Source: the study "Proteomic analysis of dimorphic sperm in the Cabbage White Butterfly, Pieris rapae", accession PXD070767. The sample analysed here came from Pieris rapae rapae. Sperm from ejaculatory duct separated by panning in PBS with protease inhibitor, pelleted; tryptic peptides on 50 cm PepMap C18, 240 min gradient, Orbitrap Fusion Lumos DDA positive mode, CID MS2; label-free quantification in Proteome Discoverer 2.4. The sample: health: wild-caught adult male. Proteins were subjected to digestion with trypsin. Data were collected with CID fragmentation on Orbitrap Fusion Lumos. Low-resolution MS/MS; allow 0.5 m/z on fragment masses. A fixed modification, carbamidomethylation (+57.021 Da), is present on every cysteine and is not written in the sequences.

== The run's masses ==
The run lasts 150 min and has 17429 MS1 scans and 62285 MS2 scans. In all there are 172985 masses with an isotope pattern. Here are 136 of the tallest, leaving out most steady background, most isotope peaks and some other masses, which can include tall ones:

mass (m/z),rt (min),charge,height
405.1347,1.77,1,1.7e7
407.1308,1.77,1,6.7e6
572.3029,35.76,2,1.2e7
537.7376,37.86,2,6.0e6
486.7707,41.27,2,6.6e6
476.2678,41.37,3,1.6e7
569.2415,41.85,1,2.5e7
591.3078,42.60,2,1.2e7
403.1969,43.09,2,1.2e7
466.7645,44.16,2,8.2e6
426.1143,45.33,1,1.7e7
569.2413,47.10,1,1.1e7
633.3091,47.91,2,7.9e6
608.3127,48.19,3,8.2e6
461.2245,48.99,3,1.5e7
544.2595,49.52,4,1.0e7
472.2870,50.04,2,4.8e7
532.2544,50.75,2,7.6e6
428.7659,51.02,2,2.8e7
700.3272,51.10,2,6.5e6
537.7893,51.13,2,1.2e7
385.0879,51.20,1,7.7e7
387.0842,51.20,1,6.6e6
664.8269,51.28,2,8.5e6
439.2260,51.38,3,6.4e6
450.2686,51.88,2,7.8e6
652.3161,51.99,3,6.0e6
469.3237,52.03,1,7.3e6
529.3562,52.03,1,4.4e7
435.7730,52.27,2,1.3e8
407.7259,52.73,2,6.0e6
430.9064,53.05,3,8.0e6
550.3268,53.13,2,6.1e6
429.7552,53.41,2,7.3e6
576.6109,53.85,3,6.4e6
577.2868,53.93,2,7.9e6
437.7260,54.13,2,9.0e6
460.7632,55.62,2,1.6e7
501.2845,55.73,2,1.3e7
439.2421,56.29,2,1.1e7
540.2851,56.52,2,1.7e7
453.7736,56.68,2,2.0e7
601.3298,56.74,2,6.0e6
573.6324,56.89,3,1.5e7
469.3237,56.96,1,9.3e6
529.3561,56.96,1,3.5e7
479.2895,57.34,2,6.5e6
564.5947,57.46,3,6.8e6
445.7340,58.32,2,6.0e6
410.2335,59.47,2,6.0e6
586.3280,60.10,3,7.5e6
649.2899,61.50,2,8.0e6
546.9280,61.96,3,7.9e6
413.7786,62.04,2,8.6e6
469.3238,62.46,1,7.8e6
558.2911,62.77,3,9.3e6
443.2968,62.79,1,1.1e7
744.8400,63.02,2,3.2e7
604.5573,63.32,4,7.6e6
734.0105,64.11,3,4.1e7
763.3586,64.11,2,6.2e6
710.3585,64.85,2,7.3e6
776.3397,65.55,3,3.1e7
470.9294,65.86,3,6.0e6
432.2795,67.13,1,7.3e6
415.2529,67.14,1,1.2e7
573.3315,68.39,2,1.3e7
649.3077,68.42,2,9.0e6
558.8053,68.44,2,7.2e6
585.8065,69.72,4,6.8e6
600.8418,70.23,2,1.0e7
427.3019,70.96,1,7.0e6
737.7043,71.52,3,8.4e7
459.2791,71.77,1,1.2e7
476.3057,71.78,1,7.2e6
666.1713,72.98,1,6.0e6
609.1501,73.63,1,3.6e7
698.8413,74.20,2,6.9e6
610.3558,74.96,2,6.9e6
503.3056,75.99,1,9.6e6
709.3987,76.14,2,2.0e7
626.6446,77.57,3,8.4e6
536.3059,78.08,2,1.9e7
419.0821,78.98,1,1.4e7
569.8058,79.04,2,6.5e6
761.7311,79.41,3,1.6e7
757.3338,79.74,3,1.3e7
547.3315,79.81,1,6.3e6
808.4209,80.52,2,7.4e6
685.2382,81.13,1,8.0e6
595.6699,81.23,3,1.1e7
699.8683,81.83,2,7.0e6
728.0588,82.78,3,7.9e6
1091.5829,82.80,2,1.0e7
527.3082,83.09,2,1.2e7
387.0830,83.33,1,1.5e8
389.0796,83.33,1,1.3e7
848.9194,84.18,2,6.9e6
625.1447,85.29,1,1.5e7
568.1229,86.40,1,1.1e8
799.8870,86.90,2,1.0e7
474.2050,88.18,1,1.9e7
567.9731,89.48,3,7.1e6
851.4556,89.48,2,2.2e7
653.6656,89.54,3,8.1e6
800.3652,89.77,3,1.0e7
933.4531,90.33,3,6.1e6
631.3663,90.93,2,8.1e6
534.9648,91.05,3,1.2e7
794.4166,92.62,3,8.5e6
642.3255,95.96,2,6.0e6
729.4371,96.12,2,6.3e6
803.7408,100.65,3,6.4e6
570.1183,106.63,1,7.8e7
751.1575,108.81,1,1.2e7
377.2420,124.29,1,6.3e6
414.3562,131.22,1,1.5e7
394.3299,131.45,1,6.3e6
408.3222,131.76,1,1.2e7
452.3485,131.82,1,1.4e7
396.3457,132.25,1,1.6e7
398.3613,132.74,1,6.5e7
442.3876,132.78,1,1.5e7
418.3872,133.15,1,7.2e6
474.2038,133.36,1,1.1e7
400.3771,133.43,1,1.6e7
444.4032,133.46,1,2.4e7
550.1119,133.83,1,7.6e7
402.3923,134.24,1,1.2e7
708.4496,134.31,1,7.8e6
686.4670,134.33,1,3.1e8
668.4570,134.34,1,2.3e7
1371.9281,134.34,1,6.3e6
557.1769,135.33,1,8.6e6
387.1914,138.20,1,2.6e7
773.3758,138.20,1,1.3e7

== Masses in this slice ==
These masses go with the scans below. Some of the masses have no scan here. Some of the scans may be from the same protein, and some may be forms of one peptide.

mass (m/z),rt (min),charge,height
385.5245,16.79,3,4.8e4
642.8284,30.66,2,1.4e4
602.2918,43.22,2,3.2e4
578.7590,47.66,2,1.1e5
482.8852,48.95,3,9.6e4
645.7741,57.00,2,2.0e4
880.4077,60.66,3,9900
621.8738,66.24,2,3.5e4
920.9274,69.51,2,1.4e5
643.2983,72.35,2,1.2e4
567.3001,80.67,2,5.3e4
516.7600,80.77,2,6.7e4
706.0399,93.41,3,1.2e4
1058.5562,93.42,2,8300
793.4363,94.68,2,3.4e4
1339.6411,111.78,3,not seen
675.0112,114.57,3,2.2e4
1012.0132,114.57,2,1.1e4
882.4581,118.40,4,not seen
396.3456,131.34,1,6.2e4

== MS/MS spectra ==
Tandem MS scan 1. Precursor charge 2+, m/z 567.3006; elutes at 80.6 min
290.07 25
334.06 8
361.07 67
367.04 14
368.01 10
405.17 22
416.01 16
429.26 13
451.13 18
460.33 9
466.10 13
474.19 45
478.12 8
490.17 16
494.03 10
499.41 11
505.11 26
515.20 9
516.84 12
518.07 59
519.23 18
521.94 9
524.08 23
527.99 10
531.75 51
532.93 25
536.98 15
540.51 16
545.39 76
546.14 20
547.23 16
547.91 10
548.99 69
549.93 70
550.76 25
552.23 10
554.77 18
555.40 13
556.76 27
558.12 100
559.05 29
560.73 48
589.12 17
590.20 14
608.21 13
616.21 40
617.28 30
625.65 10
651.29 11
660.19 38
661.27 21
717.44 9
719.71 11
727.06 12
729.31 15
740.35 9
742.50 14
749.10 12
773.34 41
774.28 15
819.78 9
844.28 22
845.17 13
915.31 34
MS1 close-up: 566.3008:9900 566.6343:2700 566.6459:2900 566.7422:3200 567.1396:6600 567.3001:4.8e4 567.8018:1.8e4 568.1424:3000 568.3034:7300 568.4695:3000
Sequence: AFDALAALADR (prob. 99%)
From: Cilia- and flagella-associated protein 44 (PMACD_LOCUS8048, A0A821SWG2, Pieris macdunnoughi)
Ion assignments: 290.07 -> y2, 361.07 -> y3, 474.19 -> y4, 545.39 -> y5, 616.21 -> y6, 729.31 -> y7, 915.31 -> y9, 531.75 -> y10^2, 334.06 -> b3, 405.17 -> b4, 518.07 -> b5, 589.12 -> b6, 660.19 -> b7, 773.34 -> b8, 844.28 -> b9, 558.12 -> p-H2O^2, 519.23 -> b5+i, 661.27 -> b7+i, 774.28 -> b8+i, 845.17 -> b9+i

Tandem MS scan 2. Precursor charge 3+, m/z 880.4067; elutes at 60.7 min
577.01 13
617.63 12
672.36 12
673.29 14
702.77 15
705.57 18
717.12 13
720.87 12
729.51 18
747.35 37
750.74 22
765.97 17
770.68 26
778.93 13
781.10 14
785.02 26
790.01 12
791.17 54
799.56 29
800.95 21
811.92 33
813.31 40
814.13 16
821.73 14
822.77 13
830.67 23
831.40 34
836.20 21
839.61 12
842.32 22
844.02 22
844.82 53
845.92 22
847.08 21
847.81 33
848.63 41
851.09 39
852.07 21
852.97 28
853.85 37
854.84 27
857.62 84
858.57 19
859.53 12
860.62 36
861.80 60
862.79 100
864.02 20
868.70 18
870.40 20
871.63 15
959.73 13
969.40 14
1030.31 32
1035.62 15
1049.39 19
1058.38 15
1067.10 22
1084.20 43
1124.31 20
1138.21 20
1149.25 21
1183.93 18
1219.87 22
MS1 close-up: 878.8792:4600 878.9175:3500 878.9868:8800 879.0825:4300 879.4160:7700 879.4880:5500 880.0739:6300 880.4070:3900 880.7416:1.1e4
Sequence: AEAAEVMIKDGPDDEGNYFERPGK as its M+1 isotope (prob. 25%); else none of these (prob. 75%)
From: Cytochrome c1, heme protein, mitochondrial (PIBRA_LOCUS9279, A0A9P0TIH6, Pieris brassicae), if the peptide is right
Ion assignments: 791.17 -> y14^2, 848.63 -> y15^2, 1084.20 -> y19^2, 1219.87 -> y22^2, 1058.38 -> b10, 831.40 -> b23^3

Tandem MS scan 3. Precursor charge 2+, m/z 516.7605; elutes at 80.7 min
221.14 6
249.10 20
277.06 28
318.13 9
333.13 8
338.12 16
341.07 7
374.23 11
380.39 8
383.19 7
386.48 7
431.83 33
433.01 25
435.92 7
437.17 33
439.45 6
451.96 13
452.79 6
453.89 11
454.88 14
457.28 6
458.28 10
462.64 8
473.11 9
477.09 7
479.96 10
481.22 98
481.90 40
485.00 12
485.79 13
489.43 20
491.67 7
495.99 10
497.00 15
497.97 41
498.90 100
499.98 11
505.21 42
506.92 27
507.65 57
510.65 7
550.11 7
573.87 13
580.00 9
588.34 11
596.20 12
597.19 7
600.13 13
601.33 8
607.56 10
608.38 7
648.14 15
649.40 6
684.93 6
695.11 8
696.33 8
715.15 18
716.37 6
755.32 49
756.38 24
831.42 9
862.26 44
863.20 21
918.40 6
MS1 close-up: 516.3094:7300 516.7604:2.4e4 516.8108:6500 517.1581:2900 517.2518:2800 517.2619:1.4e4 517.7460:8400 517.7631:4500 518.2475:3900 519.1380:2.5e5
Sequence: GLFDYVYR (prob. 98%)
From: Uncharacterized protein (PIBRA_LOCUS11855, A0A9P0TP83, Pieris brassicae)
Ion assignments: 338.12 -> y2, 437.17 -> y3, 600.13 -> y4, 715.15 -> y5, 862.26 -> y6, 431.83 -> y6^2, 318.13 -> b3, 596.20 -> b5, 695.11 -> b6, 507.65 -> p-H2O^2, 863.20 -> y6+i

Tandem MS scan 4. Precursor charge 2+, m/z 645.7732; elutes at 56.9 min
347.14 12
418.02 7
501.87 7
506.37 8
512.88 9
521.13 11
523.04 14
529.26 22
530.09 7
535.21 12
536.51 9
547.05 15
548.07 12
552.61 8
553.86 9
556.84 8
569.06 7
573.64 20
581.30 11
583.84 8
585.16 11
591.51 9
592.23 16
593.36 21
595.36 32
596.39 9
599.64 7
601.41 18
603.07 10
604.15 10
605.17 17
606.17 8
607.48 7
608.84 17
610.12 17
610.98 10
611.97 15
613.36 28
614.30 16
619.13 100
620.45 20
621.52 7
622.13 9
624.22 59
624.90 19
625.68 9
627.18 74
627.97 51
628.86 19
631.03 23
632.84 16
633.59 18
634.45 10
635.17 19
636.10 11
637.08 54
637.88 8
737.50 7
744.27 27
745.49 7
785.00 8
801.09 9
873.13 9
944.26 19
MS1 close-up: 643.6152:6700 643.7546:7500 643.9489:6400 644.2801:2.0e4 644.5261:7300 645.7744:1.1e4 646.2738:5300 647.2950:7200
Sequence: WCAEPELDDR (prob. 45%); else none of these (prob. 55%)
From: Cytochrome c1, heme protein, mitochondrial (PIBRA_LOCUS9279, A0A9P0TIH6, Pieris brassicae), if the peptide is right
Ion assignments: 744.27 -> y6, 944.26 -> y8, 552.61 -> y9^2, 347.14 -> b2, 418.02 -> b3, 547.05 -> b4, 529.26 -> b4-H2O, 637.08 -> p-H2O^2, 530.09 -> b4-H2O+i

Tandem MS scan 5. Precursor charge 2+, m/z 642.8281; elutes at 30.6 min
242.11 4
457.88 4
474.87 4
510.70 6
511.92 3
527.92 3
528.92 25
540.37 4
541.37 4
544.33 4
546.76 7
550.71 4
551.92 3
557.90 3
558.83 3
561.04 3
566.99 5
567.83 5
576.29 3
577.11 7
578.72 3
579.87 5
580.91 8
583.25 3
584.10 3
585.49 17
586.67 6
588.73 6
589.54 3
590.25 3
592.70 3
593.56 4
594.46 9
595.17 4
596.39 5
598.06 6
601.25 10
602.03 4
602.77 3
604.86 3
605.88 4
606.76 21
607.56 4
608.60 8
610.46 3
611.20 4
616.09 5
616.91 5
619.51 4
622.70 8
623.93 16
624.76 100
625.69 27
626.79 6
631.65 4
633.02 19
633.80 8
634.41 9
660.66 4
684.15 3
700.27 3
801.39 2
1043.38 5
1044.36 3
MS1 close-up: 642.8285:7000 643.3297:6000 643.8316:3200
Sequence: LQNQTVGPNGEK (prob. 70%); else none of these (prob. 30%)
From: Mitochondrial glutamate carrier 2 (PIBRA_LOCUS4641, A0A9P0TCB4, Pieris brassicae), if the peptide is right
Ion assignments: 544.33 -> y5, 601.25 -> y6, 700.27 -> y7, 801.39 -> y8, 1043.38 -> y10, 242.11 -> b2, 585.49 -> b5, 583.25 -> y6-H2O, 586.67 -> b5+i, 1044.36 -> y10+i

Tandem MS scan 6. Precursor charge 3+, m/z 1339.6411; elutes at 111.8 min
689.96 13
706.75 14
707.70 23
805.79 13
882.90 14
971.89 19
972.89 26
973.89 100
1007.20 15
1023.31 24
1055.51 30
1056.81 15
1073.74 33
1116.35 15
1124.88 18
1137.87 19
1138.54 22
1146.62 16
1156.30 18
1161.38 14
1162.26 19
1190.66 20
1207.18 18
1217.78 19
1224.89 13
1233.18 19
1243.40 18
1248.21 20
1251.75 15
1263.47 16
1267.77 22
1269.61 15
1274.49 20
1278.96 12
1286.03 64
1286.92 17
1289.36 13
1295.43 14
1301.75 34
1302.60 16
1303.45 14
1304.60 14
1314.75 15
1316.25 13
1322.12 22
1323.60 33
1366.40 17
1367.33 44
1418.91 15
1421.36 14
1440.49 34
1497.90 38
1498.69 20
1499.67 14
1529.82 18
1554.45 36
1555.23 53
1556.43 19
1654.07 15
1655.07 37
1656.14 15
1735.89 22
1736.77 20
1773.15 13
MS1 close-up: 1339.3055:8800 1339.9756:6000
Sequence: DGTSNAYSILDFSPDGELLASVGKEPDYN(deam)LTIWNWK (prob. 40%); else DGTSNAYSILDFSPDGELLASVGKEPDYNLTIWN(deam)WK (prob. 30%); else DGTSN(deam)AYSILDFSPDGELLASVGKEPDYNLTIWNWK (prob. 5%); else none of these (prob. 25%)
The fragments leave the site open.
From: Cilia- and flagella-associated protein 44 (PMACD_LOCUS8048, A0A821SWG2, Pieris macdunnoughi), if the peptide is right
Ion assignments for the leading candidate: 1124.88 -> y19^2, 1217.78 -> y21^2, 1323.60 -> y23^2, 1367.33 -> y24^2, 1440.49 -> y25^2, 1497.90 -> y26^2, 1555.23 -> y27^2, 1655.07 -> y29^2, 1301.75 -> y35^3, 1146.62 -> b23-H2O^2, 882.90 -> y14^2 or y23^3

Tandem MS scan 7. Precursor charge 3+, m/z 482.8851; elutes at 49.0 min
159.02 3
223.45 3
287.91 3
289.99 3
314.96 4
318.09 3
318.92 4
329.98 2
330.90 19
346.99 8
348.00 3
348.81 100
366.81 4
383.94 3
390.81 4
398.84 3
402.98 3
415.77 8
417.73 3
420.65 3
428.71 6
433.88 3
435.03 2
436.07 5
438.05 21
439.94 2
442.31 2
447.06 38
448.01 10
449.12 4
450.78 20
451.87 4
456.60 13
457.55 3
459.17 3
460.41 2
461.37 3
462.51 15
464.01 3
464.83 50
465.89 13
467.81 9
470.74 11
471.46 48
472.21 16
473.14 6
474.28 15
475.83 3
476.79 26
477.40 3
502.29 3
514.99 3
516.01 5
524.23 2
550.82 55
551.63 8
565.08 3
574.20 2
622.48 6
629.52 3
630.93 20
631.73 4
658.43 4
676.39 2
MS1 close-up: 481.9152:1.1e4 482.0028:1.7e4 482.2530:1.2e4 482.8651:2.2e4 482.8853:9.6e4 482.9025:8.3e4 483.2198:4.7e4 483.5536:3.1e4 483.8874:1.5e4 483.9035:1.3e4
Sequence: WCAEPELDDRR (prob. 98%)
From: Cytochrome c1, heme protein, mitochondrial (PIBRA_LOCUS9279, A0A9P0TIH6, Pieris brassicae)
Ion assignments: 450.78 -> y7^2, 550.82 -> y9^2, 630.93 -> y10^2, 346.99 -> b2

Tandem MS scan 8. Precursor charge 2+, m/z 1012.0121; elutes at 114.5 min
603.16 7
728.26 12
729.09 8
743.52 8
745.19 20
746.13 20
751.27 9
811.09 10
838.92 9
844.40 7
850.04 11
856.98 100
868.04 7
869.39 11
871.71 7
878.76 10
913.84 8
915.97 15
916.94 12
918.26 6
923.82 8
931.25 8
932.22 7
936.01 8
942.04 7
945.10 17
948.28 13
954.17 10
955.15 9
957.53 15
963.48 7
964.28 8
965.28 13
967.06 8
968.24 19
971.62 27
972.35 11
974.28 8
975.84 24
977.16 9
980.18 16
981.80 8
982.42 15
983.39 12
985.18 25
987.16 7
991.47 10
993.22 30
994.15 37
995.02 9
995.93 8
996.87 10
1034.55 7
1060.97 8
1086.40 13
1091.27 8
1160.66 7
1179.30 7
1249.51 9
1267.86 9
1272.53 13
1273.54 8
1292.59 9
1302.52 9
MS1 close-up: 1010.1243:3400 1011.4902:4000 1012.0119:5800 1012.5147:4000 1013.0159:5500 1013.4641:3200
Sequence: FYPEDVADELIQEITLK (prob. 99%)
From: Moesin/ezrin/radixin homolog 1 (PIBRA_LOCUS9888, A0A9P0TKZ3, Pieris brassicae)
Ion assignments: 603.16 -> y5, 844.40 -> y7, 957.53 -> y8, 1086.40 -> y9, 1272.53 -> y11, 856.98 -> y15^2, 751.27 -> b6, 1179.30 -> b10, 1292.59 -> b11, 1273.54 -> y11+i

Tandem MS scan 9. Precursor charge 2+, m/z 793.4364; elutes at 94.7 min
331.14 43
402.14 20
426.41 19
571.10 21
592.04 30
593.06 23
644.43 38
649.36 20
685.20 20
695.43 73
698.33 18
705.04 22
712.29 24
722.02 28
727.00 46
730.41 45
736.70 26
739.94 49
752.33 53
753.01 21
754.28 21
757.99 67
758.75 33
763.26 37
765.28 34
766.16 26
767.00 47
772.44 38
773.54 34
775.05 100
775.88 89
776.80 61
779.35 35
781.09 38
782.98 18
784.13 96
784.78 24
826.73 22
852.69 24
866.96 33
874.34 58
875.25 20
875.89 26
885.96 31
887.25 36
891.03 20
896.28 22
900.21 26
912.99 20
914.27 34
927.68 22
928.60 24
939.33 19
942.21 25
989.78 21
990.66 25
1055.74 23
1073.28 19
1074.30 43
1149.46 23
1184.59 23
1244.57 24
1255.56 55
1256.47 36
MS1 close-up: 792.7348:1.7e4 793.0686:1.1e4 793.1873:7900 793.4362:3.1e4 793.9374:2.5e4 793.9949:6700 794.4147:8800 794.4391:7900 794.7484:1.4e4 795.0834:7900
Sequence: DLIVASITELEASPK (prob. 99%)
From: Cysteine proteinase (PMACD_LOCUS3276, A0A821P4M2, Pieris macdunnoughi)
Ion assignments: 331.14 -> y3, 402.14 -> y4, 644.43 -> y6, 874.34 -> y8, 1074.30 -> y10, 1244.57 -> y12, 712.29 -> b7, 1184.59 -> b11, 1255.56 -> b12, 784.13 -> p-H2O^2, 875.25 -> y8+i, 1256.47 -> b12+i

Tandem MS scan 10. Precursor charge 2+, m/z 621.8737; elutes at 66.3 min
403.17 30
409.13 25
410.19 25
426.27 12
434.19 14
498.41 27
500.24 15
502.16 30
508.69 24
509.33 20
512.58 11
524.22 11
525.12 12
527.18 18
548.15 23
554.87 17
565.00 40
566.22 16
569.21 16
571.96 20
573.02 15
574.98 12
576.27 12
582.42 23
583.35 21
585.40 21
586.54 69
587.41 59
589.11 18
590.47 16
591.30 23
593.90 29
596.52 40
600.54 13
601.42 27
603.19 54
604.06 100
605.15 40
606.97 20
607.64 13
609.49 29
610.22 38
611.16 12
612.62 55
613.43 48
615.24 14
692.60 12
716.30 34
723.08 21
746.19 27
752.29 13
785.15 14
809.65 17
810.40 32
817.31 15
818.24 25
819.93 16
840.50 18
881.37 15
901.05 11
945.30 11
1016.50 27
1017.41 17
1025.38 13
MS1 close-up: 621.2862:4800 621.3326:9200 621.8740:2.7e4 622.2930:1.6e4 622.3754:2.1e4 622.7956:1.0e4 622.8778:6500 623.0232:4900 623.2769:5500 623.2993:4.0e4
Sequence: LLAQTTLVEVR (prob. 99%)
From: Cilia- and flagella-associated protein 44 (PMACD_LOCUS8048, A0A821SWG2, Pieris macdunnoughi)
Ion assignments: 403.17 -> y3, 502.16 -> y4, 615.24 -> y5, 716.30 -> y6, 817.31 -> y7, 945.30 -> y8, 1016.50 -> y9, 426.27 -> b4, 527.18 -> b5, 840.50 -> b8, 610.22 -> b6-H2O, 409.13 -> b4-NH3 or y7^2, 612.62 -> p-H2O^2, 611.16 -> b6-H2O+i, 1017.41 -> y9+i

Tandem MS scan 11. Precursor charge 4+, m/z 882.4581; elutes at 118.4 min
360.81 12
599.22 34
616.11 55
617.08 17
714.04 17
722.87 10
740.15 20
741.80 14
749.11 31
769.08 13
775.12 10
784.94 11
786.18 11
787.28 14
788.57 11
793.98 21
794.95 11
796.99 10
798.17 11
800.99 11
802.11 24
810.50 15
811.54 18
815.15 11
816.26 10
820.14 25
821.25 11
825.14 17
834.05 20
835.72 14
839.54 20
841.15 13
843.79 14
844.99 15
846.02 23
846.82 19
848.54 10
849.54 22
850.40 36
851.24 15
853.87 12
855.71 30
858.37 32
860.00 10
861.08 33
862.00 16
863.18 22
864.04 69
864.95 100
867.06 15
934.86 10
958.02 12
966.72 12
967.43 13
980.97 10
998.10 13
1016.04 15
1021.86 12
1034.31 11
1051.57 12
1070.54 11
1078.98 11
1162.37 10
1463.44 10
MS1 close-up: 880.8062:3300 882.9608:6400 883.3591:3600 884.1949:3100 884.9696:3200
Sequence: IQSVPLVIGQFLEAVDQNTGIVGSTTGSNYYVR as its M+1 isotope (prob. 30%); else IQSVPLVIGQ(deam)FLEAVDQNTGIVGSTTGSNYYVR (prob. 10%); else IQ(deam)SVPLVIGQFLEAVDQNTGIVGSTTGSNYYVR (prob. 5%); else none of these (prob. 55%)
From: 26S proteasome regulatory subunit 6B (PIBRA_LOCUS10779, A0A9P0TLV5, Pieris brassicae), if the peptide is right
Ion assignments for the leading candidate: 858.37 -> y7, 844.99 -> y16^2, 966.72 -> y18^2, 1016.04 -> y19^2, 1051.57 -> y20^2, 850.40 -> b8, 855.71 -> b16^2, 967.43 -> b18-H2O^2, 851.24 -> b8+i

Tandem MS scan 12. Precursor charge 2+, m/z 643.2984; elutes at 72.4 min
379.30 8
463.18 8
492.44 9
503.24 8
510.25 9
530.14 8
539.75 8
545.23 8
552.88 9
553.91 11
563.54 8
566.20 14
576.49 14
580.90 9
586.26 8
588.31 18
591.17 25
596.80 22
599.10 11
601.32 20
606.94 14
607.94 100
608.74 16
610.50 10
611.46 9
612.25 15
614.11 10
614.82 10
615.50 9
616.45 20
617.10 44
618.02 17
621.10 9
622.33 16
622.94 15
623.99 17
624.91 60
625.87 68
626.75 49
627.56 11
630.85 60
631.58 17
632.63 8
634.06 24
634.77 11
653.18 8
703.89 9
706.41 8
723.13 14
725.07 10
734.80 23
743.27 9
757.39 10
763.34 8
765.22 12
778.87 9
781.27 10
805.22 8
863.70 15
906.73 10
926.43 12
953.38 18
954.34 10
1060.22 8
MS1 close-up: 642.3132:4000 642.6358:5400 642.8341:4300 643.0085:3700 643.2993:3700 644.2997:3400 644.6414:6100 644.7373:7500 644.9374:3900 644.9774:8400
Sequence: LLYDCLDSMR (prob. 55%); else none of these (prob. 45%)
From: Cilia- and flagella-associated protein 44 (PMACD_LOCUS8048, A0A821SWG2, Pieris macdunnoughi), if the peptide is right
Ion assignments: 781.27 -> y6, 530.14 -> y8^2, 763.34 -> y6-H2O

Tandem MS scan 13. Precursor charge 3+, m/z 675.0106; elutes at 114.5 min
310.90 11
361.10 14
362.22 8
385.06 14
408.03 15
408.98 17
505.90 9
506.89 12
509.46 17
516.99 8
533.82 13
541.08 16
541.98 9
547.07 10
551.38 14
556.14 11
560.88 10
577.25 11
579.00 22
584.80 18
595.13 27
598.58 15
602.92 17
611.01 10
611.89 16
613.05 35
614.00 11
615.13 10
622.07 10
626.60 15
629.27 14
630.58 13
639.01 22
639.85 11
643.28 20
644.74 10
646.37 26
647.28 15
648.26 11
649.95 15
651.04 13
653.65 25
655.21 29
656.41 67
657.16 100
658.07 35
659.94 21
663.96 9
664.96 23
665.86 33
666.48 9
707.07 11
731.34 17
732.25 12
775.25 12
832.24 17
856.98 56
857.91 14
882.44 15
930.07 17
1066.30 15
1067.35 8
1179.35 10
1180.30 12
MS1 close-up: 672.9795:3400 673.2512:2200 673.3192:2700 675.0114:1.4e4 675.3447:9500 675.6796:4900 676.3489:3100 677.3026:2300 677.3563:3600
Sequence: FYPEDVADELIQEITLK (prob. 90%)
From: Moesin/ezrin/radixin homolog 1 (PIBRA_LOCUS9888, A0A9P0TKZ3, Pieris brassicae)
Ion assignments: 361.10 -> y3, 731.34 -> y6, 856.98 -> y15^2, 408.03 -> b3, 1066.30 -> b9, 533.82 -> b9^2, 832.24 -> b14^2, 882.44 -> b15^2, 1067.35 -> b9+i

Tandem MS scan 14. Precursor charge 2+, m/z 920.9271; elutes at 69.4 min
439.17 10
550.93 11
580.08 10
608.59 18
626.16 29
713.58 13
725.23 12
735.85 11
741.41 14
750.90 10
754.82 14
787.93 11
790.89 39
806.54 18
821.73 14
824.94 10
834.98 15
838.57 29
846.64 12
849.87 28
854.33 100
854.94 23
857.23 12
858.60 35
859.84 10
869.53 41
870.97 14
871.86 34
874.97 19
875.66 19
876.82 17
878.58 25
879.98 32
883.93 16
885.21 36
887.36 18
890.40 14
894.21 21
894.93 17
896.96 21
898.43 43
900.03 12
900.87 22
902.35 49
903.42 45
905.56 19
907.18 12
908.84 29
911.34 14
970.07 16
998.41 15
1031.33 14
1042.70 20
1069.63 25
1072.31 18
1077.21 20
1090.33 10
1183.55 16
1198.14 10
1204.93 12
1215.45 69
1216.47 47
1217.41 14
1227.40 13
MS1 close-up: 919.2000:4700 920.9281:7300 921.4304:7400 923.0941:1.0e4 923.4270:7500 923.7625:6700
Sequence: LSDYFPSPYPNENAAR (prob. 60%); else none of these (prob. 40%)
From: Cytochrome c1, heme protein, mitochondrial (PIBRA_LOCUS9279, A0A9P0TIH6, Pieris brassicae), if the peptide is right
Ion assignments: 1031.33 -> y9, 1215.45 -> y11, 626.16 -> b5, 1216.47 -> y11+i

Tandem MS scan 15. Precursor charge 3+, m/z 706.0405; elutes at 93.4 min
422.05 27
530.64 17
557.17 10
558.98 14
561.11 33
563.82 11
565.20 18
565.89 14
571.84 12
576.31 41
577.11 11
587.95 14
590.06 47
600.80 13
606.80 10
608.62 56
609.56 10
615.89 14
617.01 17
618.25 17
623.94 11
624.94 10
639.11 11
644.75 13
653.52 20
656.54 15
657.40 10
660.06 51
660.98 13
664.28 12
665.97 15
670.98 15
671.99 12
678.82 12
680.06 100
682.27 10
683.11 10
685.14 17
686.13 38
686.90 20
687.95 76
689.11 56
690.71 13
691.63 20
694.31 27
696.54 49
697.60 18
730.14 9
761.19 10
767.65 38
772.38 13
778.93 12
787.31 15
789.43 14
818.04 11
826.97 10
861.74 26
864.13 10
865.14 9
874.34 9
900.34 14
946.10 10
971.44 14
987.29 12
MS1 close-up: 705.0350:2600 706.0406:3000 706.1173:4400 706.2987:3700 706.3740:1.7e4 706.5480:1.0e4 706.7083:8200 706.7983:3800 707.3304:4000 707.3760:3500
Sequence: APVIQFMLSPAGDEVTTIAR (prob. 90%)
From: Cilia- and flagella-associated protein 44 (PMACD_LOCUS8048, A0A821SWG2, Pieris macdunnoughi)
Ion assignments: 561.11 -> y5, 660.06 -> y6, 789.43 -> y7, 565.20 -> y11^2, 608.62 -> y12^2, 787.31 -> b7, 900.34 -> b8, 987.29 -> b9, 606.80 -> b12^2, 664.28 -> b13^2, 971.44 -> b19^2, 660.98 -> y6+i

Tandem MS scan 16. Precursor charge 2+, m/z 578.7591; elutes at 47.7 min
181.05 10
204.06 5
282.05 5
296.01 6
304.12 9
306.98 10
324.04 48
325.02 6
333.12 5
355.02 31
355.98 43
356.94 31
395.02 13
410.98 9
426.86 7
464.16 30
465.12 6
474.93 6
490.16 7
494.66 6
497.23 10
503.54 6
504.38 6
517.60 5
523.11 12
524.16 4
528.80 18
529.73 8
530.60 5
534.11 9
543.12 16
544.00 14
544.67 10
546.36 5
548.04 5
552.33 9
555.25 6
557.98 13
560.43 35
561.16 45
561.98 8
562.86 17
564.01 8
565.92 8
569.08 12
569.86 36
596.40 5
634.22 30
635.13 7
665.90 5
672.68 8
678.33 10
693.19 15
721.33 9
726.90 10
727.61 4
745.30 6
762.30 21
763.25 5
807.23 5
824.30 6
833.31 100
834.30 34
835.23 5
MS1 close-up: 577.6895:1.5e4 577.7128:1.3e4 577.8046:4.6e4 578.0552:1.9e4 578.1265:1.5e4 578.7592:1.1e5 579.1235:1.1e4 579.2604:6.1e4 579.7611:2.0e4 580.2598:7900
Sequence: YCAQGIMEGK (prob. 99%)
From: Uncharacterized protein (PIBRA_LOCUS1048, A0A9P0WYZ9, Pieris brassicae)
Ion assignments: 204.06 -> y2, 333.12 -> y3, 464.16 -> y4, 634.22 -> y6, 762.30 -> y7, 833.31 -> y8, 497.23 -> y9^2, 324.04 -> b2, 395.02 -> b3, 523.11 -> b4, 693.19 -> b6, 824.30 -> b7, 745.30 -> y7-NH3, 807.23 -> b7-NH3, 296.01 -> a2, 569.86 -> p-H2O^2, 465.12 -> y4+i, 524.16 -> b4+i, 635.13 -> y6+i, 763.25 -> y7+i, 834.30 -> y8+i

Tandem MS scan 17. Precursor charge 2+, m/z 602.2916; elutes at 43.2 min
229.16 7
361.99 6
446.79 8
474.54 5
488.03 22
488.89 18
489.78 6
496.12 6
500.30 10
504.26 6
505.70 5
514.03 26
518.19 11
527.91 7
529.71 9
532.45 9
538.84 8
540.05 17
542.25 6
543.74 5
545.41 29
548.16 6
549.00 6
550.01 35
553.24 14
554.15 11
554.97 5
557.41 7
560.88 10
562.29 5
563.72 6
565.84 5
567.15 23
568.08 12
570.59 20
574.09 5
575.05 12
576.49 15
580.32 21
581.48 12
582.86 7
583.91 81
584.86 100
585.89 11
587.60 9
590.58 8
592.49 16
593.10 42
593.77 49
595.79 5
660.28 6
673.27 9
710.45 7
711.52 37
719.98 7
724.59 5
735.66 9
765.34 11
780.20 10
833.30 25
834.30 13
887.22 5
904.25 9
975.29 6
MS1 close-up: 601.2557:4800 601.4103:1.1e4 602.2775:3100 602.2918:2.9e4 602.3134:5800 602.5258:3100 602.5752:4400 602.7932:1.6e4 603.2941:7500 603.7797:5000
Sequence: LDAACQELQR (prob. 99%)
From: Cilia- and flagella-associated protein 44 (PMACD_LOCUS8048, A0A821SWG2, Pieris macdunnoughi)
Ion assignments: 545.41 -> y4, 673.27 -> y5, 833.30 -> y6, 904.25 -> y7, 229.16 -> b2, 593.77 -> p-H2O^2, 834.30 -> y6+i

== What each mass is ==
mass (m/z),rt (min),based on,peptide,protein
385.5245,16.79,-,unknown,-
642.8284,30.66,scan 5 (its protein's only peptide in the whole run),LQNQTVGPNGEK (uncertain),"Mitochondrial glutamate carrier 2 (A0A9P0TCB4), if the peptide is right (rests on one peptide)"
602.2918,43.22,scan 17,LDAACQELQR,Cilia- and flagella-associated protein 44 (A0A821SWG2)
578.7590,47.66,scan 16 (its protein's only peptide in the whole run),YCAQGIMEGK,Uncharacterized protein (A0A9P0WYZ9) (rests on one peptide)
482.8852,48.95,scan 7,WCAEPELDDRR,"Cytochrome c1, heme protein, mitochondrial (A0A9P0TIH6)"
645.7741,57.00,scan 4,WCAEPELDDR (only a guess),"Cytochrome c1, heme protein, mitochondrial (A0A9P0TIH6), if the peptide is right"
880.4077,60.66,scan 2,AEAAEVMIKDGPDDEGNYFERPGK as its M+1 isotope (only a guess),"Cytochrome c1, heme protein, mitochondrial (A0A9P0TIH6), if the peptide is right"
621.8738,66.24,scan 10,LLAQTTLVEVR,Cilia- and flagella-associated protein 44 (A0A821SWG2)
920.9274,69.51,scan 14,LSDYFPSPYPNENAAR (uncertain),"Cytochrome c1, heme protein, mitochondrial (A0A9P0TIH6), if the peptide is right"
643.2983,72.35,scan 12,LLYDCLDSMR (uncertain),"Cilia- and flagella-associated protein 44 (A0A821SWG2), if the peptide is right"
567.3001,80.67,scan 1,AFDALAALADR,Cilia- and flagella-associated protein 44 (A0A821SWG2)
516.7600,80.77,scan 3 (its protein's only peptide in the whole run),GLFDYVYR,Uncharacterized protein (A0A9P0TP83) (rests on one peptide)
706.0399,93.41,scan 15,APVIQFMLSPAGDEVTTIAR,Cilia- and flagella-associated protein 44 (A0A821SWG2)
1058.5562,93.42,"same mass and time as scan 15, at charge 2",APVIQFMLSPAGDEVTTIAR,Cilia- and flagella-associated protein 44 (A0A821SWG2)
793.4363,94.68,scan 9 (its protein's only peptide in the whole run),DLIVASITELEASPK,Cysteine proteinase (A0A821P4M2) (rests on one peptide)
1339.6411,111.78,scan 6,DGTSNAYSILDFSPDGELLASVGKEPDYN(deam)LTIWNWK (only a guess),"Cilia- and flagella-associated protein 44 (A0A821SWG2), if the peptide is right"
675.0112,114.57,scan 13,FYPEDVADELIQEITLK,Moesin/ezrin/radixin homolog 1 (A0A9P0TKZ3)
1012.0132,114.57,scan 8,FYPEDVADELIQEITLK,Moesin/ezrin/radixin homolog 1 (A0A9P0TKZ3)
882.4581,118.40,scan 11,IQSVPLVIGQFLEAVDQNTGIVGSTTGSNYYVR as its M+1 isotope (only a guess),"26S proteasome regulatory subunit 6B (A0A9P0TLV5), if the peptide is right"
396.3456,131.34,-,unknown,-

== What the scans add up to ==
- Scans 1, 10, 15 and 17: 4 peptides of Cilia- and flagella-associated protein 44 (PMACD_LOCUS8048, A0A821SWG2, Pieris macdunnoughi). These scans cover residues 304-323, 484-494, 1380-1389 and 1869-1879 of its 2031 residues. Scans 6 and 12 may belong here too.